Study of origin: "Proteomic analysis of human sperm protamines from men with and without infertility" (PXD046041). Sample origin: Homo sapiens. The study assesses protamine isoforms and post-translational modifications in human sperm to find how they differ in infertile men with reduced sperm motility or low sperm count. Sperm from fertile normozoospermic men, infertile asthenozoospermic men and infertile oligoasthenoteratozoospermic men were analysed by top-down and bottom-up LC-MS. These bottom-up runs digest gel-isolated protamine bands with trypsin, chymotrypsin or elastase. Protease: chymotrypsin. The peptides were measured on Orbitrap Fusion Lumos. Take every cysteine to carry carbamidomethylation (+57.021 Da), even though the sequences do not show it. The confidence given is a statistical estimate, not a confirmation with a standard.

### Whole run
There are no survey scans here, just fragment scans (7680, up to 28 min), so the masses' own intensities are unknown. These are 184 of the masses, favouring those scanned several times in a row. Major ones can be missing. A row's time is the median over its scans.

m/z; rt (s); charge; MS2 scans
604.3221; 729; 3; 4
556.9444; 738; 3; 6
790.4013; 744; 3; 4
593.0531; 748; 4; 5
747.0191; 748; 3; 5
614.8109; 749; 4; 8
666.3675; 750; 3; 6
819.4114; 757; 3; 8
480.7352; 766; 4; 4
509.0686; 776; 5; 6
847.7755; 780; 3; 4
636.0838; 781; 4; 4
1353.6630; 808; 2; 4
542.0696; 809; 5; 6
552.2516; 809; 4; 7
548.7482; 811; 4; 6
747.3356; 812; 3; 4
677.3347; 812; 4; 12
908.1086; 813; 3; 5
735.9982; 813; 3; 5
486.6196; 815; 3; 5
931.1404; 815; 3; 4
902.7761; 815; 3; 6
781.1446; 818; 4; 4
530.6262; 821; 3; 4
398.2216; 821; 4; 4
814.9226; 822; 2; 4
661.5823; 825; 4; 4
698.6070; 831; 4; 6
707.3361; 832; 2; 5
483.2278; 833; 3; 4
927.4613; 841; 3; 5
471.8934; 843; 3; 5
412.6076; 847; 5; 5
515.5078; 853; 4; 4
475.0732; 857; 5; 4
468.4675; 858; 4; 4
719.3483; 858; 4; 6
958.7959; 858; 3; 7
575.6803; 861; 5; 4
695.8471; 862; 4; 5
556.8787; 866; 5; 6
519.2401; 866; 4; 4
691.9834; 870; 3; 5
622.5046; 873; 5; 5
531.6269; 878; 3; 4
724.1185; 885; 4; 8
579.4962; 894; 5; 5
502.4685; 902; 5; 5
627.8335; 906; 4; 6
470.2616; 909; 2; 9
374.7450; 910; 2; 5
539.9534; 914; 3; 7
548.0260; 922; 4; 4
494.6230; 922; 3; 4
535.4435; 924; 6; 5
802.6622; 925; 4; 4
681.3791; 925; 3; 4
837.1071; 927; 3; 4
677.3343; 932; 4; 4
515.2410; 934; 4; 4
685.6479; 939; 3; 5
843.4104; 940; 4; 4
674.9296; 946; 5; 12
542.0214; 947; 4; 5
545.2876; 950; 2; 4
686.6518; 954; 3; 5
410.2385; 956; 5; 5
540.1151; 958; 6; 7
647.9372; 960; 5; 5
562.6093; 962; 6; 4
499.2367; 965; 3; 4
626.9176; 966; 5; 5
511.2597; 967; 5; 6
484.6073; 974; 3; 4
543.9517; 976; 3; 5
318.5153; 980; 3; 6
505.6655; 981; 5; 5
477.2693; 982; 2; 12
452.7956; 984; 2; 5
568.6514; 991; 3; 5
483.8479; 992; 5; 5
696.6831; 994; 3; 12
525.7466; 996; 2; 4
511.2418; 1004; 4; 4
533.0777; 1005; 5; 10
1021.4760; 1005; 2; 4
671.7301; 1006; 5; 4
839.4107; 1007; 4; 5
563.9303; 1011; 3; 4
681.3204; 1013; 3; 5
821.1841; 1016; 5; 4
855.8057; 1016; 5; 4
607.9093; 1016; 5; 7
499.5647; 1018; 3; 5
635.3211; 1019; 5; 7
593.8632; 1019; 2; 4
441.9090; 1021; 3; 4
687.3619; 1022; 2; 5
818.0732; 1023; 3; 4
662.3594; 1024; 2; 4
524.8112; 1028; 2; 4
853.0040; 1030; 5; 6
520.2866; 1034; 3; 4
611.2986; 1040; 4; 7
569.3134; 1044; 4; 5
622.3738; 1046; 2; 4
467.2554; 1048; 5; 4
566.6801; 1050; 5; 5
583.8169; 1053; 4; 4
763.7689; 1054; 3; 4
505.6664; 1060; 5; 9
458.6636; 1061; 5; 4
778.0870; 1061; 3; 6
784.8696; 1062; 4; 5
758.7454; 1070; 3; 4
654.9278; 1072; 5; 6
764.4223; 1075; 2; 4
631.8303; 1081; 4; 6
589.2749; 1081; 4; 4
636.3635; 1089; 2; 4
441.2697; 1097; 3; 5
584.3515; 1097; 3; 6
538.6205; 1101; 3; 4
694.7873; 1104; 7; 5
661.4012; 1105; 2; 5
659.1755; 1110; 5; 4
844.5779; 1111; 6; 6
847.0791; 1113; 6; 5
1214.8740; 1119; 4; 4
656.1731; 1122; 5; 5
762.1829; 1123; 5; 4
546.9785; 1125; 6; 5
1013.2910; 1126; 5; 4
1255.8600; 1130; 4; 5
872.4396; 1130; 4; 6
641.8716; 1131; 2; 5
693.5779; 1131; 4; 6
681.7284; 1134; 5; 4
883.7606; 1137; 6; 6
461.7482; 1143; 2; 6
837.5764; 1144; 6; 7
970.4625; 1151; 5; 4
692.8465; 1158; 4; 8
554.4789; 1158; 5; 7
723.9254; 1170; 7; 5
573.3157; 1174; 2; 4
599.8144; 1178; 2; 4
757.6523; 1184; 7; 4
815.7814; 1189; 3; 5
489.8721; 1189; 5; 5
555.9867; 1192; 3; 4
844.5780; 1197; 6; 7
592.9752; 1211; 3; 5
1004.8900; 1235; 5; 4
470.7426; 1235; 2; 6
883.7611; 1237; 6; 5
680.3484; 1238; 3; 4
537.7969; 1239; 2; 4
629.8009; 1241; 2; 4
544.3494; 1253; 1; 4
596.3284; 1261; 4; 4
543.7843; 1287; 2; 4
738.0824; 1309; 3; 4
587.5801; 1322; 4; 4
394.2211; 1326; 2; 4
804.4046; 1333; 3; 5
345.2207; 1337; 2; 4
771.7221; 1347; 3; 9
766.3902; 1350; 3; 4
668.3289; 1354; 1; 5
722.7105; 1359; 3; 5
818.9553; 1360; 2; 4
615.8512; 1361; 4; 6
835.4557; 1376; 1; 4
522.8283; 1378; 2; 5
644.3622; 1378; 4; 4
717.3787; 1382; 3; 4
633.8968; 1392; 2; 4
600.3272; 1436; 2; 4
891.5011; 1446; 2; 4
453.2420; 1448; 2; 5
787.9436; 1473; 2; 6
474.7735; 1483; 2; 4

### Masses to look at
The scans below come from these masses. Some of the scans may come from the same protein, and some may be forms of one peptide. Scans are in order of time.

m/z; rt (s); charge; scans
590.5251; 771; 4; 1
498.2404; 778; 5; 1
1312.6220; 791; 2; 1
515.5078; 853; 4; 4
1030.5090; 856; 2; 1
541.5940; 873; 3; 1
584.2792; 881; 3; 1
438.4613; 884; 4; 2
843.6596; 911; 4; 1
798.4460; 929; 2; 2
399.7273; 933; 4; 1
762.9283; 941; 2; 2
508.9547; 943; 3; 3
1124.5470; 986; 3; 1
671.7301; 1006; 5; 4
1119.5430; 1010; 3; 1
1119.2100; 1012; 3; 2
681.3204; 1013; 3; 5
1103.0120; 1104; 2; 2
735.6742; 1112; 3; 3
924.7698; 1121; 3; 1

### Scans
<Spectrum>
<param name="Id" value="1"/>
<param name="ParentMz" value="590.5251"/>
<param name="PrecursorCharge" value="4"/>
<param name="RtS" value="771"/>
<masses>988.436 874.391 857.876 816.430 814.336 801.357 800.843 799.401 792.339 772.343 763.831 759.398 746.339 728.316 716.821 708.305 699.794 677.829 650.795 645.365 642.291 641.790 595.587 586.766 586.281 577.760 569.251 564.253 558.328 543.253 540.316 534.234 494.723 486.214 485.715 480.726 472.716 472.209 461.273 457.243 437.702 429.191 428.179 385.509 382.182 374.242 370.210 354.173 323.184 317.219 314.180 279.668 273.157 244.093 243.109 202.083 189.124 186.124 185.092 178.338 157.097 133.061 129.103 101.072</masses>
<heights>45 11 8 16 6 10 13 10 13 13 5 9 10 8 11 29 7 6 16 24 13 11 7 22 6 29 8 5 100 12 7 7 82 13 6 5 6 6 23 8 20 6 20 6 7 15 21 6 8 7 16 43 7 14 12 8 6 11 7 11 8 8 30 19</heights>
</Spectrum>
Best match: GGQAHHGTQNPSQDQGNSPSGKGL (99%)
Peak assignments: 101.072 -> imm Q, 157.097 -> internal PS-CO, 185.092 -> internal PS, 186.124 -> internal GK, 189.124 -> y(2), 202.083 -> internal NS, 243.109 -> b(3), 244.093 -> internal QD, 273.157 -> internal SGK, 279.668 -> y(6)++, 314.180 -> y(7)-H2O++, 317.219 -> y(3), 323.184 -> y(7)++, 370.210 -> internal PSGK, 374.242 -> y(4), 428.179 -> internal PSQD, 429.191 -> b(9)-NH3++, 437.702 -> b(9)++, 461.273 -> y(5), 485.715 -> b(10)-H2O++, 486.214 -> b(10)-NH3++, 494.723 -> b(10)++, 534.234 -> b(16)+++, 540.316 -> y(6)-H2O, 543.253 -> b(11)++, 558.328 -> y(6), 577.760 -> b(12)-H2O++, 586.281 -> precursor-NH3++++, 586.766 -> b(12)++, 641.790 -> b(13)-H2O++, 642.291 -> b(13)-NH3++, 645.365 -> y(7), 650.795 -> b(13)++, 677.829 -> y(14)-NH3++, 699.794 -> b(14)-NH3++, 708.305 -> b(14)++, 728.316 -> b(8)-H2O, 746.339 -> b(8), 759.398 -> y(8), 763.831 -> b(15)-NH3++, 772.343 -> b(15)++, 792.339 -> b(16)-NH3++, 799.401 -> y(9)-NH3, 800.843 -> b(16)++, 801.357 -> b(16)++ 13C, 816.430 -> y(9), 857.876 -> b(17)++, 874.391 -> b(9), 988.436 -> b(10)

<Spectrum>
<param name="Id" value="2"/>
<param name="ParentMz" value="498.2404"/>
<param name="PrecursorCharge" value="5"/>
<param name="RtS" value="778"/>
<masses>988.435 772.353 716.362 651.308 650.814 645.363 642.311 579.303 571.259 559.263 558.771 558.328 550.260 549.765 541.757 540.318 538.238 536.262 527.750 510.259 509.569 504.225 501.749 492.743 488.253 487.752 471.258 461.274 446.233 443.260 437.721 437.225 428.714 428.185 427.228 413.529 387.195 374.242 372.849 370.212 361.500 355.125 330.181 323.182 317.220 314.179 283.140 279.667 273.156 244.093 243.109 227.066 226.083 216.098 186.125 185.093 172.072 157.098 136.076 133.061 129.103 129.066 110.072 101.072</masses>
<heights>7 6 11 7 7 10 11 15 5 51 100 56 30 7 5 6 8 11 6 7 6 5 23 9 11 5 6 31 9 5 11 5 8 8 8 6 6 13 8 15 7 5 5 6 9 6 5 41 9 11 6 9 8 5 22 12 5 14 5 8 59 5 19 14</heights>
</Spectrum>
Relative to scan 1, this peptide measures about 128.09 Da heavier. Shared peaks include scan 1's y(3), y(4), y(5), y(6), y(6)++, y(7) and y(7)++. Moved by the same mass, divided by the ion's charge: that scan's b(9)++ to 501.749 (b(10)++ here), b(10)++ to 558.771 (b(11)++ here), b(12)++ to 650.814 (b(13)++ here), b(14)++ to 772.353 (b(15)++ here).
Best match: KGGQAHHGTQNPSQDQGNSPSGKGL (99%)
Peak assignments: 101.072 -> imm Q, 110.072 -> imm H, 157.098 -> internal PS-CO, 172.072 -> internal GN, 185.093 -> internal PS, 186.125 -> b(2), 216.098 -> internal SQ, 243.109 -> internal QN, 244.093 -> internal QD, 273.156 -> internal SGK, 279.667 -> y(6)++, 314.179 -> y(7)-H2O++, 317.220 -> y(3), 323.182 -> y(7)++, 330.181 -> internal SGKG, 370.212 -> internal PSGK, 372.849 -> b(11)+++, 374.242 -> y(4), 387.195 -> b(8)++, 427.228 -> internal PSGKG, 428.185 -> internal PSQD, 428.714 -> b(9)-H2O++, 437.721 -> b(9)++, 443.260 -> y(5)-H2O, 461.274 -> y(5), 492.743 -> b(10)-H2O++, 501.749 -> b(10)++, 540.318 -> y(6)-H2O, 549.765 -> b(11)-H2O++, 550.260 -> b(11)-NH3++, 558.328 -> y(6), 558.771 -> b(11)++, 579.303 -> b(6), 645.363 -> y(7), 650.814 -> b(13)++, 651.308 -> b(13)++ 13C, 716.362 -> b(7), 772.353 -> b(15)++

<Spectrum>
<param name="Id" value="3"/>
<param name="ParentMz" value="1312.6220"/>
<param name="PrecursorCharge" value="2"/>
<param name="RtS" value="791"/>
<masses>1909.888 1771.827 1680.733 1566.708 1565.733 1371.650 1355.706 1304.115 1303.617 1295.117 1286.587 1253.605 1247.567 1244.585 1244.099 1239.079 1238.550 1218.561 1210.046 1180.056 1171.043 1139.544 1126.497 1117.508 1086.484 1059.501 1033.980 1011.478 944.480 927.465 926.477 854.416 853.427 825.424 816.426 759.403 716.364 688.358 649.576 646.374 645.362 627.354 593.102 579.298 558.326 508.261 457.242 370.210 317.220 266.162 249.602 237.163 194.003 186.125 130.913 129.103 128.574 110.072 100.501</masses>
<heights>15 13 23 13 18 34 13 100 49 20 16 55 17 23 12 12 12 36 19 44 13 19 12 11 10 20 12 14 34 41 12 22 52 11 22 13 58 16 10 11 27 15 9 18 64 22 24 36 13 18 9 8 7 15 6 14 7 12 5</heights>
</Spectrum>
Relative to scan 2, the neutral mass is about 137.06 Da heavier. Shared peaks include scan 2's y(3), y(6) and y(7). Moved by the same mass: that scan's b(6) to 716.364 (b(7) here), b(7) to 853.427 (b(8) here).
Best match: HKGGQAHHGTQNPSQDQGNSPSGKGL (99%)
Peak assignments: 110.072 -> imm H, 186.125 -> internal KG, 266.162 -> b(2), 317.220 -> y(3), 370.210 -> internal PSGK, 508.261 -> b(5), 558.326 -> y(6), 579.298 -> b(6), 627.354 -> y(7)-H2O, 645.362 -> y(7), 646.374 -> y(7) 13C, 688.358 -> a(7), 716.364 -> b(7), 759.403 -> y(8), 816.426 -> y(9), 825.424 -> a(8), 853.427 -> b(8), 854.416 -> b(8) 13C, 926.477 -> y(10)-H2O, 927.465 -> y(10)-NH3, 944.480 -> y(10), 1011.478 -> b(10), 1033.980 -> b(20)++, 1059.501 -> y(11), 1117.508 -> b(22)-NH3++, 1139.544 -> b(11), 1171.043 -> y(24)-H2O++, 1180.056 -> y(24)++, 1210.046 -> b(24)-NH3++, 1218.561 -> b(24)++, 1238.550 -> b(25)-NH3++, 1244.099 -> y(25)++, 1244.585 -> y(25)++ 13C, 1253.605 -> b(12), 1303.617 -> precursor-H2O++, 1304.115 -> precursor-NH3++, 1371.650 -> y(14), 1565.733 -> b(15), 1680.733 -> b(16), 1771.827 -> y(18)

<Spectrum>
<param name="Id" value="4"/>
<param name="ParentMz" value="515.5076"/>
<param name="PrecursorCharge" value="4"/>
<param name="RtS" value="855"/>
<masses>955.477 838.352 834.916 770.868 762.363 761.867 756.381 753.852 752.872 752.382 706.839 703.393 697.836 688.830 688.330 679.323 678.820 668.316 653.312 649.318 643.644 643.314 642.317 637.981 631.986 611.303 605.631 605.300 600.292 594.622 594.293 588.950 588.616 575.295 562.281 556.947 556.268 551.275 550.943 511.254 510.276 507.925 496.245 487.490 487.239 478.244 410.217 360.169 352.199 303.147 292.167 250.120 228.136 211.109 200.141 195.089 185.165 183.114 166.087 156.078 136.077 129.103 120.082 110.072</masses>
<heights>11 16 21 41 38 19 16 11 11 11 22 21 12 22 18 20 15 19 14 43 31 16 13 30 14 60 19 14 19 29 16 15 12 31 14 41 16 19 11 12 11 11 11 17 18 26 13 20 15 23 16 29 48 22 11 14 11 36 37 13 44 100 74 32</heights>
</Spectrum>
Best match: LNYKQEGRDHDKSKGHF (99%)
Peak assignments: 110.072 -> imm H, 120.082 -> imm F, 136.077 -> imm Y, 166.087 -> y(1), 195.089 -> internal GH, 200.141 -> a(2), 211.109 -> b(2)-NH3, 228.136 -> b(2), 292.167 -> internal YK, 303.147 -> y(2), 352.199 -> y(6)++, 360.169 -> y(3), 410.217 -> internal SKGH, 478.244 -> y(8)++, 487.239 -> y(16)++++, 487.490 -> y(16)++++ 13C, 511.254 -> precursor-NH3++++, 556.947 -> y(14)+++, 575.295 -> y(5), 605.300 -> y(10)-NH3++, 611.303 -> y(15)+++, 631.986 -> b(16)+++, 642.317 -> y(11)++, 649.318 -> y(16)+++, 678.820 -> b(11)++, 679.323 -> b(11)++ 13C, 697.836 -> y(12)-H2O++, 703.393 -> y(6), 706.839 -> y(12)++, 761.867 -> y(13)-H2O++, 762.363 -> y(13)-NH3++, 770.868 -> y(13)++, 834.916 -> y(14)++, 955.477 -> y(8)

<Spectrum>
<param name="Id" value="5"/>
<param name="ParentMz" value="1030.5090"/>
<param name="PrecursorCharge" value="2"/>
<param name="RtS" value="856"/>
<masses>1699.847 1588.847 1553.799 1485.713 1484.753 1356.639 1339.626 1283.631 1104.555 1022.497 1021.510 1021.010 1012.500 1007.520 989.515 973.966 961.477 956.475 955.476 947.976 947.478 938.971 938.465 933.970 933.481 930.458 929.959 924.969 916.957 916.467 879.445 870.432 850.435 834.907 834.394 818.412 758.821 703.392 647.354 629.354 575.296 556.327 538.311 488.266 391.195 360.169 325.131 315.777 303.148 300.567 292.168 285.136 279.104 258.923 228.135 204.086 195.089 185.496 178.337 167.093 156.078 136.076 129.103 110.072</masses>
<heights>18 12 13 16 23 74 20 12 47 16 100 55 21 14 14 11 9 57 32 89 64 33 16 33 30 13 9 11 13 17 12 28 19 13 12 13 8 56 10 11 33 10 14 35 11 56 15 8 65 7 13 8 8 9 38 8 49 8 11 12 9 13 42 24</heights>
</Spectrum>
Best match: LNYKQEGRDHDKSKGHF as its M+1 isotope (99%)
Peak assignments: 110.072 -> imm H, 136.076 -> imm Y, 167.093 -> internal GH-CO, 195.089 -> internal GH, 228.135 -> b(2), 285.136 -> y(2)-H2O, 292.168 -> internal YK, 303.148 -> y(2), 360.169 -> y(3), 391.195 -> b(3), 488.266 -> y(4), 575.296 -> y(5), 629.354 -> b(5)-H2O, 647.354 -> b(5), 703.392 -> y(6), 818.412 -> y(7), 834.907 -> y(14)++, 850.435 -> b(14)++, 870.432 -> b(15)-NH3++, 916.467 -> y(15)++, 916.957 -> y(15)++ 13C, 938.465 -> y(8)-NH3, 938.971 -> b(16)-NH3++, 947.478 -> b(16)++, 947.976 -> b(16)++ 13C, 955.476 -> y(8), 956.475 -> y(8) 13C, 989.515 -> b(8), 1021.010 -> precursor-H2O++, 1021.510 -> precursor-NH3++, 1104.555 -> b(9), 1283.631 -> y(11), 1339.626 -> b(11)-NH3, 1356.639 -> b(11), 1484.753 -> b(12), 1699.847 -> b(14)

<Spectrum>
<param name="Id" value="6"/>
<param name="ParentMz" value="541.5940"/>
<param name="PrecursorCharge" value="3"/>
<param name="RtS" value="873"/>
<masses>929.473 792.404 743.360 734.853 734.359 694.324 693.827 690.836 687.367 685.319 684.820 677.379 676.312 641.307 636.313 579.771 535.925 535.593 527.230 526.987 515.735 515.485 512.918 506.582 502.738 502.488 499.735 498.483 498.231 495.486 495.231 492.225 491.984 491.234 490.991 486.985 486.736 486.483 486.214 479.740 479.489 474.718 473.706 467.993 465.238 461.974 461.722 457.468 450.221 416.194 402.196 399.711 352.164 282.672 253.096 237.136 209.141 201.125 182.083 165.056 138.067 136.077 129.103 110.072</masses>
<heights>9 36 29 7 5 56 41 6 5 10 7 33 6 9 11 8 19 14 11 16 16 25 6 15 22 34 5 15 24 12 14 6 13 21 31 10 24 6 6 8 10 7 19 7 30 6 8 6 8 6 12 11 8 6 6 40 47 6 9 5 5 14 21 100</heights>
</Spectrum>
Best match: HVDINDHDWTRKS (99%)
Peak assignments: 110.072 -> imm H, 209.141 -> a(2), 237.136 -> b(2), 253.096 -> internal DH, 352.164 -> b(3), 416.194 -> b(7)++, 473.706 -> b(8)++, 535.593 -> precursor-H2O+++, 535.925 -> precursor-NH3+++, 579.771 -> y(9)++, 636.313 -> y(10)++, 676.312 -> b(6)-H2O, 677.379 -> y(5), 684.820 -> y(11)-H2O++, 685.319 -> y(11)-NH3++, 693.827 -> y(11)++, 694.324 -> b(6), 734.359 -> y(12)-H2O++, 734.853 -> y(12)-NH3++, 743.360 -> y(12)++, 792.404 -> y(6)

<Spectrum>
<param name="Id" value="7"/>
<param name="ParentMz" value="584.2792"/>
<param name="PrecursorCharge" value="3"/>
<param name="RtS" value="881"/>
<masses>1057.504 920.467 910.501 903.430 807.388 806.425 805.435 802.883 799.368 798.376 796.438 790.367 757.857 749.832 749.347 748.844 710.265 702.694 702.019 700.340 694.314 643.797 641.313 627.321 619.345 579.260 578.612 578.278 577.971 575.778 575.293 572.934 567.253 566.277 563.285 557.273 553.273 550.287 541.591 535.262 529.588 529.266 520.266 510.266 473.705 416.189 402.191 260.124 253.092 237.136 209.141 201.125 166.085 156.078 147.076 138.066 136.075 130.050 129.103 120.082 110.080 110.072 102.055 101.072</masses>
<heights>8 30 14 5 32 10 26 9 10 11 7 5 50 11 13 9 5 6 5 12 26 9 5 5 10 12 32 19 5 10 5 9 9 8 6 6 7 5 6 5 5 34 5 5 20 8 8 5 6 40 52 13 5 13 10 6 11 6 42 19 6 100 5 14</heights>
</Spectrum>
Relative to scan 6, this peptide measures about 128.06 Da heavier. Shared peaks include that scan's b(2), b(6), b(7)++ and b(8)++. Moved by the same mass, divided by the ion's charge: scan 6's y(5) to 805.435 (y(6) here), y(6) to 920.467 (y(7) here), y(9)++ to 643.797 (y(10)++ here), y(10)++ to 700.340 (y(11)++ here), y(11)++ to 757.857 (y(12)++ here).
Best match: HVDINDHDWTRKSQ (99%)
Peak assignments: 101.072 -> imm Q, 110.072 -> imm H, 130.050 -> y(1)-NH3, 147.076 -> y(1), 209.141 -> a(2), 237.136 -> b(2), 253.092 -> internal DH, 416.189 -> b(7)++, 473.705 -> b(8)++, 520.266 -> y(8)-H2O++, 529.266 -> y(8)++, 578.278 -> precursor-H2O+++, 578.612 -> precursor-NH3+++, 619.345 -> y(5), 643.797 -> y(10)++, 694.314 -> b(6), 700.340 -> y(11)++, 748.844 -> y(12)-H2O++, 749.347 -> y(12)-NH3++, 757.857 -> y(12)++, 798.376 -> y(13)-H2O++, 802.883 -> b(13)++, 805.435 -> y(6), 806.425 -> y(6) 13C, 807.388 -> y(13)++, 903.430 -> y(7)-NH3, 920.467 -> y(7), 1057.504 -> y(8)

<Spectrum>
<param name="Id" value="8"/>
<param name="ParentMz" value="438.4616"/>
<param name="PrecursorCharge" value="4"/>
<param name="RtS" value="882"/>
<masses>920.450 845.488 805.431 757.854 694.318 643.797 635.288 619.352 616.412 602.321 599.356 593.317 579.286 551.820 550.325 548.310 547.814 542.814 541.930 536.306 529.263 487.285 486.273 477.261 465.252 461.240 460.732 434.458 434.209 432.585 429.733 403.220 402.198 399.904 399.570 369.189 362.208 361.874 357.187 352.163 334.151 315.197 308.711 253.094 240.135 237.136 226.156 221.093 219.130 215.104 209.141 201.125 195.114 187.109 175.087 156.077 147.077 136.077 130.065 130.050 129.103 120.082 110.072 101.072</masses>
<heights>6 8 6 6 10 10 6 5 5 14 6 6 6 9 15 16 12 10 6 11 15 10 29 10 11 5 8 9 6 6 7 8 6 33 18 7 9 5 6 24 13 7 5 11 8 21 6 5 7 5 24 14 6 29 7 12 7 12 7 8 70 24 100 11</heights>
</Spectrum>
The same neutral mass as scan 7, in a different charge state and at about the same time. Recurring here: scan 7's b(6), y(1), y(5), y(6), y(7), y(8)++, y(10)++ and y(12)++.
Best match: HVDINDHDWTRKSQ (99%)
Peak assignments: 101.072 -> imm Q, 110.072 -> imm H, 130.050 -> y(1)-NH3, 147.077 -> y(1), 187.109 -> internal VD-CO, 209.141 -> a(2), 215.104 -> internal VD, 237.136 -> b(2), 253.094 -> internal DH, 334.151 -> b(3)-H2O, 352.163 -> b(3), 362.208 -> y(3), 403.220 -> y(6)++, 434.209 -> precursor-NH3++++, 434.458 -> precursor-NH3++++ 13C, 460.732 -> y(7)++, 461.240 -> y(7)++ 13C, 465.252 -> b(4), 529.263 -> y(8)++, 579.286 -> b(5), 602.321 -> y(5)-NH3, 619.352 -> y(5), 635.288 -> y(10)-NH3++, 643.797 -> y(10)++, 694.318 -> b(6), 757.854 -> y(12)++, 805.431 -> y(6), 920.450 -> y(7)

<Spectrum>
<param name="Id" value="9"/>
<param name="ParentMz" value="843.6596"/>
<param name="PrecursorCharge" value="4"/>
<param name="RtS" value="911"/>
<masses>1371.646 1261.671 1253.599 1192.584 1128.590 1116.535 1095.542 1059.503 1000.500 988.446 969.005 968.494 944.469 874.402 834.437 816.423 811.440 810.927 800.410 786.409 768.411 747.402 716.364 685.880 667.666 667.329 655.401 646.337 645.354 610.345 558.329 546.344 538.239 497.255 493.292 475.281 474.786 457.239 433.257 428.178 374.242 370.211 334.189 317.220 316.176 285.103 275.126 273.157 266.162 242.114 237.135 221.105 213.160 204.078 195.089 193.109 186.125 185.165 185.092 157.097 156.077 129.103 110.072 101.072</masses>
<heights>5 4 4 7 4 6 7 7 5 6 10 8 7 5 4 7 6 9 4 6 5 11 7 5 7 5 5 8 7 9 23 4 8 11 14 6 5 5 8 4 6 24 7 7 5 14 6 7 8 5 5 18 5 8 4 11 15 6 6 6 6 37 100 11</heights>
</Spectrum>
Best match: HM[Oxidation]IVIHHKGGQAHHGTQNPSQDQGNSPSGKGL as its M+1 isotope (75%) or H[Oxidation]MIVIHHKGGQAHHGTQNPSQDQGNSPSGKGL as its M+1 isotope (10%)
The site of the modification is ambiguous.
Peak assignments (top candidate): 101.072 -> imm Q, 110.072 -> imm H, 221.105 -> b(2)-CH4SO, 242.114 -> internal PSG, 273.157 -> internal SGK, 285.103 -> b(2), 317.220 -> y(3), 334.189 -> b(3)-CH4SO, 370.211 -> internal PSGK, 374.242 -> y(4), 428.178 -> internal PSQD, 433.257 -> b(4)-CH4SO, 497.255 -> b(4), 546.344 -> b(5)-CH4SO, 558.329 -> y(6), 610.345 -> b(5), 645.354 -> y(7), 667.329 -> b(18)+++, 667.666 -> b(18)+++ 13C, 747.402 -> b(6), 800.410 -> b(14)++, 816.423 -> y(9), 944.469 -> y(10), 1000.500 -> b(18)++, 1059.503 -> y(11), 1371.646 -> y(14)

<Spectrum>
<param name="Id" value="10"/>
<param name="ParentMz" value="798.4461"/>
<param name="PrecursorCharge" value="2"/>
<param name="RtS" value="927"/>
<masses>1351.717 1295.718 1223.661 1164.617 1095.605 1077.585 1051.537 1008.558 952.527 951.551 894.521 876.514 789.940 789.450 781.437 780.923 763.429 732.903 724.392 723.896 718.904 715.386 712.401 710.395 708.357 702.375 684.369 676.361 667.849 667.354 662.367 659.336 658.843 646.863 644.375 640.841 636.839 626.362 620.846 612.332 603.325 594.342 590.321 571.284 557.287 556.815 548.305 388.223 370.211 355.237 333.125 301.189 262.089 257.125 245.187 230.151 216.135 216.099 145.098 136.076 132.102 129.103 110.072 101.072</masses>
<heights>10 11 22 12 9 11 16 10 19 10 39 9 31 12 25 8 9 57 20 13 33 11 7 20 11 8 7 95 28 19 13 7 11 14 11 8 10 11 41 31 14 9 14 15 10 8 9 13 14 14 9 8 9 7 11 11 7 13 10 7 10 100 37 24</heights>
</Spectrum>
Best match: ATKSKQHLGGSQQLL (99%)
Peak assignments: 101.072 -> imm Q, 110.072 -> imm H, 132.102 -> y(1), 145.098 -> a(2), 216.099 -> internal SQ, 216.135 -> internal KS, 230.151 -> internal TK, 245.187 -> y(2), 257.125 -> internal QQ, 301.189 -> b(3), 355.237 -> y(3)-H2O, 370.211 -> b(4)-H2O, 388.223 -> b(4), 548.305 -> b(11)++, 603.325 -> b(12)-H2O++, 612.332 -> b(12)++, 626.362 -> b(6)-H2O, 644.375 -> b(6), 667.354 -> b(13)-H2O++, 667.849 -> b(13)-NH3++, 676.361 -> b(13)++, 684.369 -> y(7)-H2O, 702.375 -> y(7), 712.401 -> y(13)++, 723.896 -> b(14)-H2O++, 724.392 -> b(14)-NH3++, 732.903 -> b(14)++, 763.429 -> b(7)-H2O, 781.437 -> b(7), 789.450 -> precursor-H2O++, 789.940 -> precursor-NH3++, 876.514 -> b(8)-H2O, 894.521 -> b(8), 951.551 -> b(9), 952.527 -> y(9), 1008.558 -> b(10), 1077.585 -> b(11)-H2O, 1095.605 -> b(11), 1223.661 -> b(12), 1295.718 -> y(12), 1351.717 -> b(13)

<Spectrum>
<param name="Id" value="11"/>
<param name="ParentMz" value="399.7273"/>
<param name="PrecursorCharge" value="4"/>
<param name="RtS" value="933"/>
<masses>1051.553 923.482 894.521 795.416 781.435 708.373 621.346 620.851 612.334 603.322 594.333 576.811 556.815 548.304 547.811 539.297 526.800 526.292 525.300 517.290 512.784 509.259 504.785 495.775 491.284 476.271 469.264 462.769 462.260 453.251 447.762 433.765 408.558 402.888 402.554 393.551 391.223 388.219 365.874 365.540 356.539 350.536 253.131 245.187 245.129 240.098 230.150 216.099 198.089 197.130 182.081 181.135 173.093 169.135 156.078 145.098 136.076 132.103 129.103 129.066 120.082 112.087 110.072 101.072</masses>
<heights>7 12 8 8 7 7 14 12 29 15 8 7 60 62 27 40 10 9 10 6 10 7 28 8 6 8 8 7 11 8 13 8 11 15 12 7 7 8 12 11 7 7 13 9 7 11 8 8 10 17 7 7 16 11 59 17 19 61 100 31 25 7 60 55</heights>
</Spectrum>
Same neutral mass as scan 10, at another charge and at about the same time. Shared peaks include scan 10's b(4), b(7), b(8), b(11)++, b(12)++, y(1) and y(2).
Best match: ATKSKQHLGGSQQLL (99%)
Peak assignments: 101.072 -> imm Q, 110.072 -> imm H, 132.103 -> y(1), 145.098 -> a(2), 173.093 -> b(2), 245.187 -> y(2), 365.874 -> b(11)+++, 388.219 -> b(4), 391.223 -> b(7)++, 408.558 -> b(12)+++, 447.762 -> b(8)++, 476.271 -> b(9)++, 495.775 -> b(10)-H2O++, 504.785 -> b(10)++, 539.297 -> b(11)-H2O++, 548.304 -> b(11)++, 603.322 -> b(12)-H2O++, 612.334 -> b(12)++, 781.435 -> b(7), 894.521 -> b(8)

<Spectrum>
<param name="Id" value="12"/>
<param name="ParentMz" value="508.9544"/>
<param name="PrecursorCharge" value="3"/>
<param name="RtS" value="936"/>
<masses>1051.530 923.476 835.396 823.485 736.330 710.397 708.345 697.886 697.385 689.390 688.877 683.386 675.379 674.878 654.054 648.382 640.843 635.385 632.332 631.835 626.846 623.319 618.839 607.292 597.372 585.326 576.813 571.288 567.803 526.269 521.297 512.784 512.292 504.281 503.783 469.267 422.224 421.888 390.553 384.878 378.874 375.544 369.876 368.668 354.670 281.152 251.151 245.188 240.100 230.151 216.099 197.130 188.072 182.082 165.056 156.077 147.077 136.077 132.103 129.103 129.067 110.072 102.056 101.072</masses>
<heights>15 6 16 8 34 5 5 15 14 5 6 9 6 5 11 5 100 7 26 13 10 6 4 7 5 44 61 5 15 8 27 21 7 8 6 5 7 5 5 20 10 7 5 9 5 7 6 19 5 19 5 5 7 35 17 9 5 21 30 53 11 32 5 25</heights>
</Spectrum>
Compared with scan 10, the neutral mass is about 71.04 Da lighter. Recurring here: scan 10's y(1) and y(2). Shifted by that mass, divided by the ion's charge: scan 10's b(3) to 230.151 (b(2) here), b(7) to 710.397 (b(6) here), b(8) to 823.485 (b(7) here), b(11)++ to 512.784 (b(10)++ here), b(12)++ to 576.813 (b(11)++ here).
Best match: TKSKQHLGGSQQLL (99%)
Peak assignments: 101.072 -> imm Q, 110.072 -> imm H, 132.103 -> y(1), 216.099 -> internal SQ, 230.151 -> b(2), 245.188 -> y(2), 251.151 -> internal HL, 469.267 -> b(9)++, 503.783 -> b(10)-H2O++, 512.784 -> b(10)++, 567.803 -> b(11)-H2O++, 576.813 -> b(11)++, 631.835 -> b(12)-H2O++, 632.332 -> b(12)-NH3++, 640.843 -> b(12)++, 688.877 -> b(13)-NH3++, 689.390 -> b(13)-NH3++ 13C, 697.385 -> b(13)++, 697.886 -> b(13)++ 13C, 710.397 -> b(6), 823.485 -> b(7)

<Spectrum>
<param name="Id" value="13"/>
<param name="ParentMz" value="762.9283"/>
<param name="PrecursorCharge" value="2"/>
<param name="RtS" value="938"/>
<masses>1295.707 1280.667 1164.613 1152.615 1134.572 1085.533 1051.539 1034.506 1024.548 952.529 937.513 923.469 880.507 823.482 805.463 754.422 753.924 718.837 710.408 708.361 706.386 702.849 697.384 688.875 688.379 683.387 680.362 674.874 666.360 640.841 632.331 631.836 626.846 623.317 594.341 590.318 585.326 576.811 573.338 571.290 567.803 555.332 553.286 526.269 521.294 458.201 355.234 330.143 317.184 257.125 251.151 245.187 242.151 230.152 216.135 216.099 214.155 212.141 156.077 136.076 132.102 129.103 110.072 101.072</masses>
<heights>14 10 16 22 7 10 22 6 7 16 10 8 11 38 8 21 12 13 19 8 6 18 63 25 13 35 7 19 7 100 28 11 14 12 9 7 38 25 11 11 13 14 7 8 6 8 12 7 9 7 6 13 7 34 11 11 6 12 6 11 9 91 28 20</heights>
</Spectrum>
Same neutral mass as scan 12, in a different charge state and at about the same time. Recurring here: that scan's b(2), b(7), b(11)++, b(12)++, b(13)++, y(1) and y(2).
Best match: TKSKQHLGGSQQLL (99%)
Peak assignments: 101.072 -> imm Q, 110.072 -> imm H, 132.102 -> y(1), 212.141 -> b(2)-H2O, 214.155 -> internal QL-CO, 216.099 -> internal SQ, 216.135 -> internal KS, 230.152 -> b(2), 242.151 -> internal QL, 245.187 -> y(2), 251.151 -> internal HL, 257.125 -> internal QQ, 317.184 -> b(3), 330.143 -> internal GGSQ, 355.234 -> y(3)-H2O, 555.332 -> b(5)-H2O, 567.803 -> b(11)-H2O++, 573.338 -> b(5), 576.811 -> b(11)++, 631.836 -> b(12)-H2O++, 632.331 -> b(12)-NH3++, 640.841 -> b(12)++, 688.379 -> b(13)-H2O++, 688.875 -> b(13)-NH3++, 697.384 -> b(13)++, 753.924 -> precursor-H2O++, 754.422 -> precursor-NH3++, 805.463 -> b(7)-H2O, 823.482 -> b(7), 880.507 -> b(8), 937.513 -> b(9), 952.529 -> y(9), 1024.548 -> b(10), 1152.615 -> b(11), 1280.667 -> b(12), 1295.707 -> y(12)

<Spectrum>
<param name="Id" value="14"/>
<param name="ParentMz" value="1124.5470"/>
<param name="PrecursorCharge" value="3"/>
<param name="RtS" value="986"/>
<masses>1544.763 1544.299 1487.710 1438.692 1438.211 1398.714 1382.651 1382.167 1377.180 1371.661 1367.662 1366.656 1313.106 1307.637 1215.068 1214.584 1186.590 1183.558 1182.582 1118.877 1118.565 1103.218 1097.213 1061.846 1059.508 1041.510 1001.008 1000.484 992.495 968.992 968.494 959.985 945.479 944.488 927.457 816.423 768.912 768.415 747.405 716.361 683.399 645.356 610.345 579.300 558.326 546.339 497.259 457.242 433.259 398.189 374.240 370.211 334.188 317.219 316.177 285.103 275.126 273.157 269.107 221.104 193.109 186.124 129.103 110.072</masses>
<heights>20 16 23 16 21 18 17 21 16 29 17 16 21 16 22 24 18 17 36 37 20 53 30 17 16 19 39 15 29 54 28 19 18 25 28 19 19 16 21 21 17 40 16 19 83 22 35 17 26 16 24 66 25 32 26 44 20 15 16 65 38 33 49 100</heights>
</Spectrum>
Best match: HM[Oxidation]IVIHHKGGQAHHGTQNPSQDQGNSPSGKGL as its M+1 isotope (75%) or H[Oxidation]MIVIHHKGGQAHHGTQNPSQDQGNSPSGKGL as its M+1 isotope (10%)
The site of the modification is ambiguous.
Peak assignments (top candidate): 110.072 -> imm H, 221.104 -> b(2)-CH4SO, 273.157 -> internal SGK, 285.103 -> b(2), 317.219 -> y(3), 334.188 -> b(3)-CH4SO, 370.211 -> internal PSGK, 374.240 -> y(4), 398.189 -> b(3), 433.259 -> b(4)-CH4SO, 497.259 -> b(4), 546.339 -> b(5)-CH4SO, 558.326 -> y(6), 610.345 -> b(5), 645.356 -> y(7), 683.399 -> b(6)-CH4SO, 747.405 -> b(6), 816.423 -> y(9), 927.457 -> y(10)-NH3, 944.488 -> y(10), 945.479 -> y(10) 13C, 1000.484 -> b(18)++, 1041.510 -> y(11)-H2O, 1059.508 -> y(11), 1118.565 -> precursor-NH3+++, 1371.661 -> y(14)

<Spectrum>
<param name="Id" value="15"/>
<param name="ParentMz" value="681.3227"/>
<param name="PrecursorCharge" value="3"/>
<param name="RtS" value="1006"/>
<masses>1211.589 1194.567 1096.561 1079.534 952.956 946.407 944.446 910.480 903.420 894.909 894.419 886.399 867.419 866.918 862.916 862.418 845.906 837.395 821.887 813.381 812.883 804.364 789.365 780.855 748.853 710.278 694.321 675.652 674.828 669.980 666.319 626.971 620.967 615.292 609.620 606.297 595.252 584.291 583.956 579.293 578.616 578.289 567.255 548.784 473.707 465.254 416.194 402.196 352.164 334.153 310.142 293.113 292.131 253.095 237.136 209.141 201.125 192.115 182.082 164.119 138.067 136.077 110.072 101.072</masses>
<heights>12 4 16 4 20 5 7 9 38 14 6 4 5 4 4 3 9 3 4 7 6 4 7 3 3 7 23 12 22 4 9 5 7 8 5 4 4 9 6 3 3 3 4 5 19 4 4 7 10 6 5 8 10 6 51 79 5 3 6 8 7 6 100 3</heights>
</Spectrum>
Compared with scan 8, this peptide measures about 291.13 Da heavier. Recurring here: scan 8's b(2), b(3), b(5) and b(6). Shifted by that mass, divided by the ion's charge: that scan's y(5) to 910.480 (y(7) here), y(6) to 1096.561 (y(8) here), y(6)++ to 548.784 (y(8)++ here), y(7) to 1211.589 (y(9) here), y(7)++ to 606.297 (y(9)++ here).
Best match: HVDINDHDWTRKSQQY (99%)
Peak assignments: 101.072 -> imm Q, 110.072 -> imm H, 136.077 -> imm Y, 182.082 -> y(1), 209.141 -> a(2), 237.136 -> b(2), 253.095 -> internal DH, 292.131 -> y(2)-H2O, 293.113 -> y(2)-NH3, 310.142 -> y(2), 334.153 -> b(3)-H2O, 352.164 -> b(3), 416.194 -> b(7)++, 473.707 -> b(8)++, 548.784 -> y(8)++, 579.293 -> b(5), 606.297 -> y(9)++, 666.319 -> y(10)-NH3++, 674.828 -> y(10)++, 675.652 -> precursor-NH3+++, 694.321 -> b(6), 780.855 -> y(12)-NH3++, 789.365 -> y(12)++, 837.395 -> y(13)-NH3++, 845.906 -> y(13)++, 866.918 -> b(14)++, 867.419 -> b(14)++ 13C, 894.419 -> y(14)-H2O++, 894.909 -> y(14)-NH3++, 903.420 -> y(14)++, 910.480 -> y(7), 944.446 -> y(15)-NH3++, 946.407 -> b(8), 952.956 -> y(15)++, 1079.534 -> y(8)-NH3, 1096.561 -> y(8), 1194.567 -> y(9)-NH3, 1211.589 -> y(9)

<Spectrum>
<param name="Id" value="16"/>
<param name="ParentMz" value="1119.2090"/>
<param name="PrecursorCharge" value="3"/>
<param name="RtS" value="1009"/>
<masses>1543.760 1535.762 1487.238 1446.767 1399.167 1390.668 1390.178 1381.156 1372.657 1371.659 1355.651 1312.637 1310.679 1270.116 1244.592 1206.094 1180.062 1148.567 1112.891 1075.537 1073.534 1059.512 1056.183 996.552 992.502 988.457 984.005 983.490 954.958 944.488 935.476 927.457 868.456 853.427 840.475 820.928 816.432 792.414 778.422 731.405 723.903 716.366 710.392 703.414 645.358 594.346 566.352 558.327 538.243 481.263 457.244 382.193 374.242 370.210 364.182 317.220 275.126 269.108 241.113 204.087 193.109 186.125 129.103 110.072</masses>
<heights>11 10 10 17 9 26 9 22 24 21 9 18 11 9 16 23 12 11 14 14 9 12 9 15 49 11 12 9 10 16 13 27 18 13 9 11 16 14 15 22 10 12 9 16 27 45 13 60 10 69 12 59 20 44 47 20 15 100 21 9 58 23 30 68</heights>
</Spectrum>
Best match: HMIVIHHKGGQAHHGTQNPSQDQGNSPSGKGL as its M+1 isotope (90%)
Peak assignments: 110.072 -> imm H, 186.125 -> internal KG, 241.113 -> a(2), 269.108 -> b(2), 275.126 -> internal HH, 317.220 -> y(3), 364.182 -> b(3)-H2O, 370.210 -> internal PSGK, 374.242 -> y(4), 382.193 -> b(3), 481.263 -> b(4), 558.327 -> y(6), 566.352 -> a(5), 594.346 -> b(5), 645.358 -> y(7), 703.414 -> a(6), 731.405 -> b(6), 792.414 -> b(14)++, 816.432 -> y(9), 820.928 -> b(15)++, 840.475 -> a(7), 868.456 -> b(7), 927.457 -> y(10)-NH3, 935.476 -> b(17)++, 944.488 -> y(10), 954.958 -> y(19)++, 983.490 -> b(18)-H2O++, 984.005 -> b(18)-H2O++ 13C, 992.502 -> b(18)++, 996.552 -> b(8), 1059.512 -> y(11), 1075.537 -> b(20)-H2O++, 1112.891 -> precursor-H2O+++, 1148.567 -> b(21)++, 1180.062 -> y(24)++, 1206.094 -> b(22)++, 1270.116 -> b(23)++, 1312.637 -> y(26)++, 1355.651 -> b(25)++, 1371.659 -> y(14), 1372.657 -> y(27)-NH3++, 1381.156 -> y(27)++, 1390.178 -> b(26)-H2O++, 1390.668 -> b(26)-NH3++, 1399.167 -> b(26)++, 1446.767 -> b(13), 1487.238 -> y(29)++, 1543.760 -> y(30)++

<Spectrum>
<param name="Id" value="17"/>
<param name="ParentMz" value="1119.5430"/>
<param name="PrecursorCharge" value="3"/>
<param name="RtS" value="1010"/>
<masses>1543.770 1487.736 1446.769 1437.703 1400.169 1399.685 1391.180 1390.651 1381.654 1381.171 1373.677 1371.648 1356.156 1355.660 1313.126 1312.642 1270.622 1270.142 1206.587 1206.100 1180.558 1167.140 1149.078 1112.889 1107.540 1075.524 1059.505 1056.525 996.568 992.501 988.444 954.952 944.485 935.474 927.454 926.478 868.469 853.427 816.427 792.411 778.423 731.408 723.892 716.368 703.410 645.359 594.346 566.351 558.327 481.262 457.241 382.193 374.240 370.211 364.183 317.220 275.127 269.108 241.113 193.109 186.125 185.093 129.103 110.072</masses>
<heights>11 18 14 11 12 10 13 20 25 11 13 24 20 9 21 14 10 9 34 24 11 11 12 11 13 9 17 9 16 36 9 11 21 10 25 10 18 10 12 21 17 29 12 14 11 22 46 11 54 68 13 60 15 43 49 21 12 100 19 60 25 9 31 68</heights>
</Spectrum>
Best match: HMIVIHHKGGQAHHGTQN[Deamidated]PSQDQGNSPSGKGL as its M+1 isotope (55%) or HMIVIHHKGGQAHHGTQNPSQ[Deamidated]DQGNSPSGKGL as its M+1 isotope (25%) or HMIVIHHKGGQAHHGTQNPSQDQGNSPSGKGL as its M+2 isotope (5%)
A deamidated peptide is hard to tell from a heavier isotope of the unmodified one.
Peak assignments (top candidate): 110.072 -> imm H, 185.093 -> internal PS, 186.125 -> internal KG, 241.113 -> a(2), 269.108 -> b(2), 275.127 -> internal HH, 317.220 -> y(3), 364.183 -> b(3)-H2O, 370.211 -> internal PSGK, 374.240 -> y(4), 382.193 -> b(3), 481.262 -> b(4), 558.327 -> y(6), 566.351 -> a(5), 594.346 -> b(5), 645.359 -> y(7), 703.410 -> a(6), 723.892 -> b(13)++, 731.408 -> b(6), 792.411 -> b(14)++, 816.427 -> y(9), 868.469 -> b(7), 926.478 -> y(10)-H2O, 927.454 -> y(10)-NH3, 935.474 -> b(17)++, 944.485 -> y(10), 996.568 -> b(8), 1059.505 -> y(11), 1149.078 -> b(21)++, 1180.558 -> y(24)++, 1206.587 -> b(22)++, 1270.622 -> b(23)++, 1313.126 -> y(26)++, 1356.156 -> b(25)++, 1371.648 -> y(14), 1381.654 -> y(27)++, 1390.651 -> b(26)-H2O++, 1391.180 -> b(26)-NH3++, 1399.685 -> b(26)++, 1400.169 -> b(26)++ 13C, 1446.769 -> b(13), 1487.736 -> y(29)++

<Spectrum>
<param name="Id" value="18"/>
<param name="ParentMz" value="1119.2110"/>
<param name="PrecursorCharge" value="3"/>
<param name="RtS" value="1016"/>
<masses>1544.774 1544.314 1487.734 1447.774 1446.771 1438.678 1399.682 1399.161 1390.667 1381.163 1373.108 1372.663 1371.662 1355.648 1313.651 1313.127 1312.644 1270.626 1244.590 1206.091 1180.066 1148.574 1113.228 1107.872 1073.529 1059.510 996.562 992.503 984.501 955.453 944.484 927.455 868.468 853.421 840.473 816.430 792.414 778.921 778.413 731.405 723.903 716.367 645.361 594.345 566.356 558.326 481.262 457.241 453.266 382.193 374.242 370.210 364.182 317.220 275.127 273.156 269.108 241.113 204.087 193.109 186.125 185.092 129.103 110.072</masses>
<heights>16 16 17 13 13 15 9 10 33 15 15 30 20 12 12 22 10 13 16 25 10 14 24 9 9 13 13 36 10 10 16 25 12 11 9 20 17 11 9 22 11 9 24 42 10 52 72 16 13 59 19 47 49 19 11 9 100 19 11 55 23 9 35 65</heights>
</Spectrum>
Best match: HMIVIHHKGGQAHHGTQNPSQDQGNSPSGKGL as its M+1 isotope (90%)
Peak assignments: 110.072 -> imm H, 185.092 -> internal PS, 186.125 -> internal KG, 241.113 -> a(2), 269.108 -> b(2), 273.156 -> internal SGK, 275.127 -> internal HH, 317.220 -> y(3), 364.182 -> b(3)-H2O, 370.210 -> internal PSGK, 374.242 -> y(4), 382.193 -> b(3), 453.266 -> a(4), 481.262 -> b(4), 558.326 -> y(6), 566.356 -> a(5), 594.345 -> b(5), 645.361 -> y(7), 731.405 -> b(6), 792.414 -> b(14)++, 816.430 -> y(9), 840.473 -> a(7), 868.468 -> b(7), 927.455 -> y(10)-NH3, 944.484 -> y(10), 992.503 -> b(18)++, 996.562 -> b(8), 1059.510 -> y(11), 1148.574 -> b(21)++, 1180.066 -> y(24)++, 1206.091 -> b(22)++, 1312.644 -> y(26)++, 1313.127 -> y(26)++ 13C, 1355.648 -> b(25)++, 1371.662 -> y(14), 1372.663 -> y(14) 13C, 1381.163 -> y(27)++, 1390.667 -> b(26)-NH3++, 1399.161 -> b(26)++, 1399.682 -> b(26)++ 13C, 1438.678 -> b(27)-H2O++, 1446.771 -> b(13), 1447.774 -> b(13) 13C

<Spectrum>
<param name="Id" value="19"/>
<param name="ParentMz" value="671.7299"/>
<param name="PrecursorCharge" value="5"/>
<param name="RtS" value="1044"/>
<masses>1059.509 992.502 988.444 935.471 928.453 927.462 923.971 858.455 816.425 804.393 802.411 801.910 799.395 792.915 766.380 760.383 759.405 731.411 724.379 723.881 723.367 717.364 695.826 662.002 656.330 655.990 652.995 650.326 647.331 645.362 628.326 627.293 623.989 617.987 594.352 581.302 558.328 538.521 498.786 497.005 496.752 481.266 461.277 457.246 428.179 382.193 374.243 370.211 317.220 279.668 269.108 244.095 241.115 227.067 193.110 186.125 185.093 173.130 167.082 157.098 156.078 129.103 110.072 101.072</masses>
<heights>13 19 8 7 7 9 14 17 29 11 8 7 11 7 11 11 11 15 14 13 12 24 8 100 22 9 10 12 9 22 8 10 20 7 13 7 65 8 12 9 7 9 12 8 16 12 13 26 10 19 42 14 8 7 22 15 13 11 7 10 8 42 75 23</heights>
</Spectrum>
Relative to scan 3, this peptide measures about 730.38 Da heavier. The peaks in common include that scan's y(3), y(6), y(7), y(8), y(9) and y(11).
Best match: HMIVIHHKGGQAHHGTQNPSQDQGNSPSGKGL (99%)
Peak assignments: 101.072 -> imm Q, 110.072 -> imm H, 157.098 -> internal PS-CO, 167.082 -> internal PS-H2O, 185.093 -> internal PS, 186.125 -> internal KG, 241.115 -> a(2), 244.095 -> internal QD, 269.108 -> b(2), 279.668 -> y(6)++, 317.220 -> y(3), 370.211 -> internal PSGK, 374.243 -> y(4), 382.193 -> b(3), 428.179 -> internal PSQD, 461.277 -> y(5), 481.266 -> b(4), 498.786 -> b(8)++, 558.328 -> y(6), 581.302 -> b(16)+++, 594.352 -> b(5), 623.989 -> b(17)+++, 628.326 -> y(7)-NH3, 645.362 -> y(7), 662.002 -> b(18)+++, 723.367 -> b(20)+++, 723.881 -> b(13)++, 724.379 -> b(13)++ 13C, 731.411 -> b(6), 759.405 -> y(8), 799.395 -> y(9)-NH3, 804.393 -> b(22)+++, 816.425 -> y(9), 927.462 -> y(10)-NH3, 928.453 -> y(10)-NH3 13C, 935.471 -> b(17)++, 992.502 -> b(18)++, 1059.509 -> y(11)

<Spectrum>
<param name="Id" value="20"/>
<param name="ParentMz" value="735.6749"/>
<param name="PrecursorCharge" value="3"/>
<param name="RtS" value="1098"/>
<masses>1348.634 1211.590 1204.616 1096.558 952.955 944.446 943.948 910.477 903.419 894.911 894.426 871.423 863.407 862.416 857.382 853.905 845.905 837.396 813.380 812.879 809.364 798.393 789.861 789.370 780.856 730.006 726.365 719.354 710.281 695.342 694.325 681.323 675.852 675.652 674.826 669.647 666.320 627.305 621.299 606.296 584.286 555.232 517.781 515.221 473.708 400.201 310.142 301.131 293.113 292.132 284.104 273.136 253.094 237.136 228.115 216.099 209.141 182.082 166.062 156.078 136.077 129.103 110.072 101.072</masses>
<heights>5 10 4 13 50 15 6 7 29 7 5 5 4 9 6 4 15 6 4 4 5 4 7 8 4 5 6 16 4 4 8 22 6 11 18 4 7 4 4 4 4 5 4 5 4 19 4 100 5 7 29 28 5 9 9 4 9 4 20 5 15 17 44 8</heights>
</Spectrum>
Against scan 15, this peptide measures about 163.06 Da heavier. Shared peaks include scan 15's y(8), y(9), y(9)++, y(10)++, y(12)++, y(13)++, y(14)++ and y(15)++. Shifted by that mass: scan 15's b(2) to 400.201 (b(3) here), b(6) to 857.382 (b(7) here).
Best match: YHVDINDHDWTRKSQQY (99%)
Peak assignments: 101.072 -> imm Q, 110.072 -> imm H, 136.077 -> imm Y, 182.082 -> y(1), 209.141 -> internal HV-CO, 216.099 -> internal SQ, 237.136 -> internal HV, 253.094 -> internal DH, 273.136 -> a(2), 292.132 -> y(2)-H2O, 293.113 -> y(2)-NH3, 301.131 -> b(2), 310.142 -> y(2), 400.201 -> b(3), 606.296 -> y(9)++, 666.320 -> y(10)-NH3++, 674.826 -> y(10)++, 681.323 -> y(16)+++, 730.006 -> precursor-NH3+++, 780.856 -> y(12)-NH3++, 789.370 -> y(12)++, 789.861 -> y(12)++ 13C, 837.396 -> y(13)-NH3++, 845.905 -> y(13)++, 857.382 -> b(7), 894.911 -> y(14)-NH3++, 903.419 -> y(14)++, 910.477 -> y(7), 943.948 -> y(15)-H2O++, 944.446 -> y(15)-NH3++, 952.955 -> y(15)++, 1096.558 -> y(8), 1211.590 -> y(9), 1348.634 -> y(10)

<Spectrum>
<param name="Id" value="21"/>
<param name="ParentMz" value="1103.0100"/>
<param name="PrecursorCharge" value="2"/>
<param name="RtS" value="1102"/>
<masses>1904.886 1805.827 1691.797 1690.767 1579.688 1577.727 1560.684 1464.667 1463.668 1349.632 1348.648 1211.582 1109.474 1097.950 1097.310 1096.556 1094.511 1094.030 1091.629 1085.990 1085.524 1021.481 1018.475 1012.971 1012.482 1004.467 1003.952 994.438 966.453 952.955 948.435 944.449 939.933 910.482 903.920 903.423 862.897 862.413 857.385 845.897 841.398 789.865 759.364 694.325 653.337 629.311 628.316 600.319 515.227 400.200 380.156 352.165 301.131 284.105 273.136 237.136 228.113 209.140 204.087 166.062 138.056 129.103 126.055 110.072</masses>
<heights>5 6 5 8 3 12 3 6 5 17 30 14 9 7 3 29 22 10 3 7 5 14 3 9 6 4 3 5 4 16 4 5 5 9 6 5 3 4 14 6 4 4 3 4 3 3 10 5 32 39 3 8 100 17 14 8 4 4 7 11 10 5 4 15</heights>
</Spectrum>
Same neutral mass as scan 20, at another charge and at about the same time. Shared peaks include that scan's b(7), y(7), y(8), y(9), y(10), y(13)++, y(14)++ and y(15)++.
Best match: YHVDINDHDWTRKSQQY (99%)
Peak assignments: 110.072 -> imm H, 209.140 -> internal HV-CO, 237.136 -> internal HV, 273.136 -> a(2), 301.131 -> b(2), 352.165 -> internal HVD, 400.200 -> b(3), 515.227 -> b(4), 600.319 -> a(5), 628.316 -> b(5), 629.311 -> b(5) 13C, 653.337 -> y(5), 845.897 -> y(13)++, 857.385 -> b(7), 903.423 -> y(14)++, 903.920 -> y(14)++ 13C, 910.482 -> y(7), 939.933 -> b(15)-NH3++, 944.449 -> y(15)-NH3++, 948.435 -> b(15)++, 952.955 -> y(15)++, 966.453 -> a(8), 994.438 -> b(8), 1003.952 -> b(16)-NH3++, 1004.467 -> b(16)-NH3++ 13C, 1012.482 -> b(16)++, 1012.971 -> y(16)-NH3++, 1021.481 -> y(16)++, 1094.030 -> precursor-H2O++, 1094.511 -> precursor-NH3++, 1096.556 -> y(8), 1109.474 -> b(9), 1211.582 -> y(9), 1348.648 -> y(10), 1349.632 -> y(10) 13C, 1463.668 -> y(11), 1464.667 -> y(11) 13C, 1560.684 -> y(12)-NH3, 1577.727 -> y(12), 1690.767 -> y(13), 1691.797 -> y(13) 13C, 1805.827 -> y(14), 1904.886 -> y(15)

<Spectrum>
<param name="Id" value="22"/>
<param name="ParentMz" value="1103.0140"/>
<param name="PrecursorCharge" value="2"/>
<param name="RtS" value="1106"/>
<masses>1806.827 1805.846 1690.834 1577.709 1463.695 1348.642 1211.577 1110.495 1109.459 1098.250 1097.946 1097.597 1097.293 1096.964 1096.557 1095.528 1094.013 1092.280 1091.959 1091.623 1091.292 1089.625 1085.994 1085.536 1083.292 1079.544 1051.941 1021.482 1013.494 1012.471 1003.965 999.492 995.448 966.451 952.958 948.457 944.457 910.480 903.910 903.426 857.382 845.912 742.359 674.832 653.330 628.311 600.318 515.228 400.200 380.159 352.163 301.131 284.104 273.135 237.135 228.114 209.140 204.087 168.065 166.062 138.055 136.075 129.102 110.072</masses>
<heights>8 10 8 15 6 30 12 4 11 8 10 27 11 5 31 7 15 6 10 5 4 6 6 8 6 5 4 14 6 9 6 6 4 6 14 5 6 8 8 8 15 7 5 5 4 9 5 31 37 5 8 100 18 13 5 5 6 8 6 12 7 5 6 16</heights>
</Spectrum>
Same precursor as scan 21 and at about the same time. The peaks in common include that scan's y(10), y(11), y(12), y(13)++, y(14), y(14)++, y(15)++ and y(16)++.
Best match: YHVDINDHDWTRKSQQY (99%)
Peak assignments: 110.072 -> imm H, 136.075 -> imm Y, 209.140 -> internal HV-CO, 237.135 -> internal HV, 273.135 -> a(2), 301.131 -> b(2), 352.163 -> internal HVD, 400.200 -> b(3), 515.228 -> b(4), 600.318 -> a(5), 628.311 -> b(5), 653.330 -> y(5), 674.832 -> y(10)++, 742.359 -> b(6), 845.912 -> y(13)++, 857.382 -> b(7), 903.426 -> y(14)++, 910.480 -> y(7), 944.457 -> y(15)-NH3++, 948.457 -> b(15)++, 952.958 -> y(15)++, 1003.965 -> b(16)-NH3++, 1012.471 -> b(16)++, 1021.482 -> y(16)++, 1079.544 -> y(8)-NH3, 1094.013 -> precursor-H2O++, 1096.557 -> y(8), 1109.459 -> b(9), 1211.577 -> y(9), 1348.642 -> y(10), 1463.695 -> y(11), 1577.709 -> y(12), 1690.834 -> y(13), 1805.846 -> y(14), 1806.827 -> y(14) 13C

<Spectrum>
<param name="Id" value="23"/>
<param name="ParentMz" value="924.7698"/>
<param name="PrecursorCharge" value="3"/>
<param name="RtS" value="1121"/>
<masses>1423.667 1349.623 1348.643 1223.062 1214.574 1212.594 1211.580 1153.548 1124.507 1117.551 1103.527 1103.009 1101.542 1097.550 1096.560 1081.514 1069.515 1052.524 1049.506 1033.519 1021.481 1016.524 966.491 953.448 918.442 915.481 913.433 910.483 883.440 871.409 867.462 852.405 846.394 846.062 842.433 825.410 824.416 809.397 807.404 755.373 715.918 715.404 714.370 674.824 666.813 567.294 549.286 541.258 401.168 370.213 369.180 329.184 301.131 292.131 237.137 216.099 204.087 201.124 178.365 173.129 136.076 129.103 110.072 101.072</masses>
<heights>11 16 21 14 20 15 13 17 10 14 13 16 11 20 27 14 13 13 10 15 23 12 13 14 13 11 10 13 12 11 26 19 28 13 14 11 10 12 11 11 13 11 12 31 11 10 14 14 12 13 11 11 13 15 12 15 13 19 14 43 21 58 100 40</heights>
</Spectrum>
Best match: SIQHTYHVDINDHDWTRKSQQY as its M+1 isotope (99%)
Peak assignments: 101.072 -> imm Q, 110.072 -> imm H, 136.076 -> imm Y, 173.129 -> a(2), 201.124 -> b(2), 216.099 -> internal SQ, 237.137 -> internal HV, 292.131 -> y(2)-H2O, 301.131 -> internal YH, 329.184 -> b(3), 541.258 -> b(9)++, 549.286 -> b(5)-H2O, 567.294 -> b(5), 674.824 -> y(10)++, 910.483 -> y(7), 918.442 -> precursor-H2O+++, 966.491 -> b(8), 1021.481 -> y(16)++, 1081.514 -> b(9), 1096.560 -> y(8), 1097.550 -> y(8) 13C, 1103.009 -> y(17)++, 1103.527 -> y(17)++ 13C, 1153.548 -> y(18)++, 1211.580 -> y(9), 1212.594 -> y(9) 13C, 1223.062 -> b(20)-NH3++, 1348.643 -> y(10), 1423.667 -> b(12)

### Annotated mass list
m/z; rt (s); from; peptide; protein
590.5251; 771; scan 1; GGQAHHGTQNPSQDQGNSPSGKGL; SEMG2
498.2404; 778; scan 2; KGGQAHHGTQNPSQDQGNSPSGKGL; SEMG2
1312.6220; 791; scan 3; HKGGQAHHGTQNPSQDQGNSPSGKGL; SEMG2
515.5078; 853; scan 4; LNYKQEGRDHDKSKGHF; SEMG2
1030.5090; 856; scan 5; LNYKQEGRDHDKSKGHF as its M+1 isotope; SEMG2
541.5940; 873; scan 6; HVDINDHDWTRKS; SEMG2
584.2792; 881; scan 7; HVDINDHDWTRKSQ; SEMG2
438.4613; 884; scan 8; HVDINDHDWTRKSQ; SEMG2
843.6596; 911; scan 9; HM[Oxidation]IVIHHKGGQAHHGTQNPSQDQGNSPSGKGL as its M+1 isotope (site uncertain); SEMG2
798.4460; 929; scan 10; ATKSKQHLGGSQQLL; SEMG2
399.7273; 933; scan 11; ATKSKQHLGGSQQLL; SEMG2
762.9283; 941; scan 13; TKSKQHLGGSQQLL; SEMG2
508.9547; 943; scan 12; TKSKQHLGGSQQLL; SEMG2
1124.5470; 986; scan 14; HM[Oxidation]IVIHHKGGQAHHGTQNPSQDQGNSPSGKGL as its M+1 isotope (site uncertain); SEMG2
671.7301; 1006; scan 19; HMIVIHHKGGQAHHGTQNPSQDQGNSPSGKGL; SEMG2
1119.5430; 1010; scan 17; HMIVIHHKGGQAHHGTQN[Deamidated]PSQDQGNSPSGKGL as its M+1 isotope (uncertain); SEMG2
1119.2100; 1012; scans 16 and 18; HMIVIHHKGGQAHHGTQNPSQDQGNSPSGKGL as its M+1 isotope; SEMG2
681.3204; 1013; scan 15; HVDINDHDWTRKSQQY; SEMG2
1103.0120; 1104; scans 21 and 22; YHVDINDHDWTRKSQQY; SEMG2
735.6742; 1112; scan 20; YHVDINDHDWTRKSQQY; SEMG2
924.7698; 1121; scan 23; SIQHTYHVDINDHDWTRKSQQY as its M+1 isotope; SEMG2

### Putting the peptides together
- Scans 1, 2, 3, 4, 5, 6, 7, 8, 9, 10, 11, 12, 13, 14, 15, 16, 17, 18, 19, 20, 21, 22 and 23: 12 peptides of Semenogelin-2 (SEMG2, Q02383). These scans cover residues 64-85 and 93-155 of its 582 residues.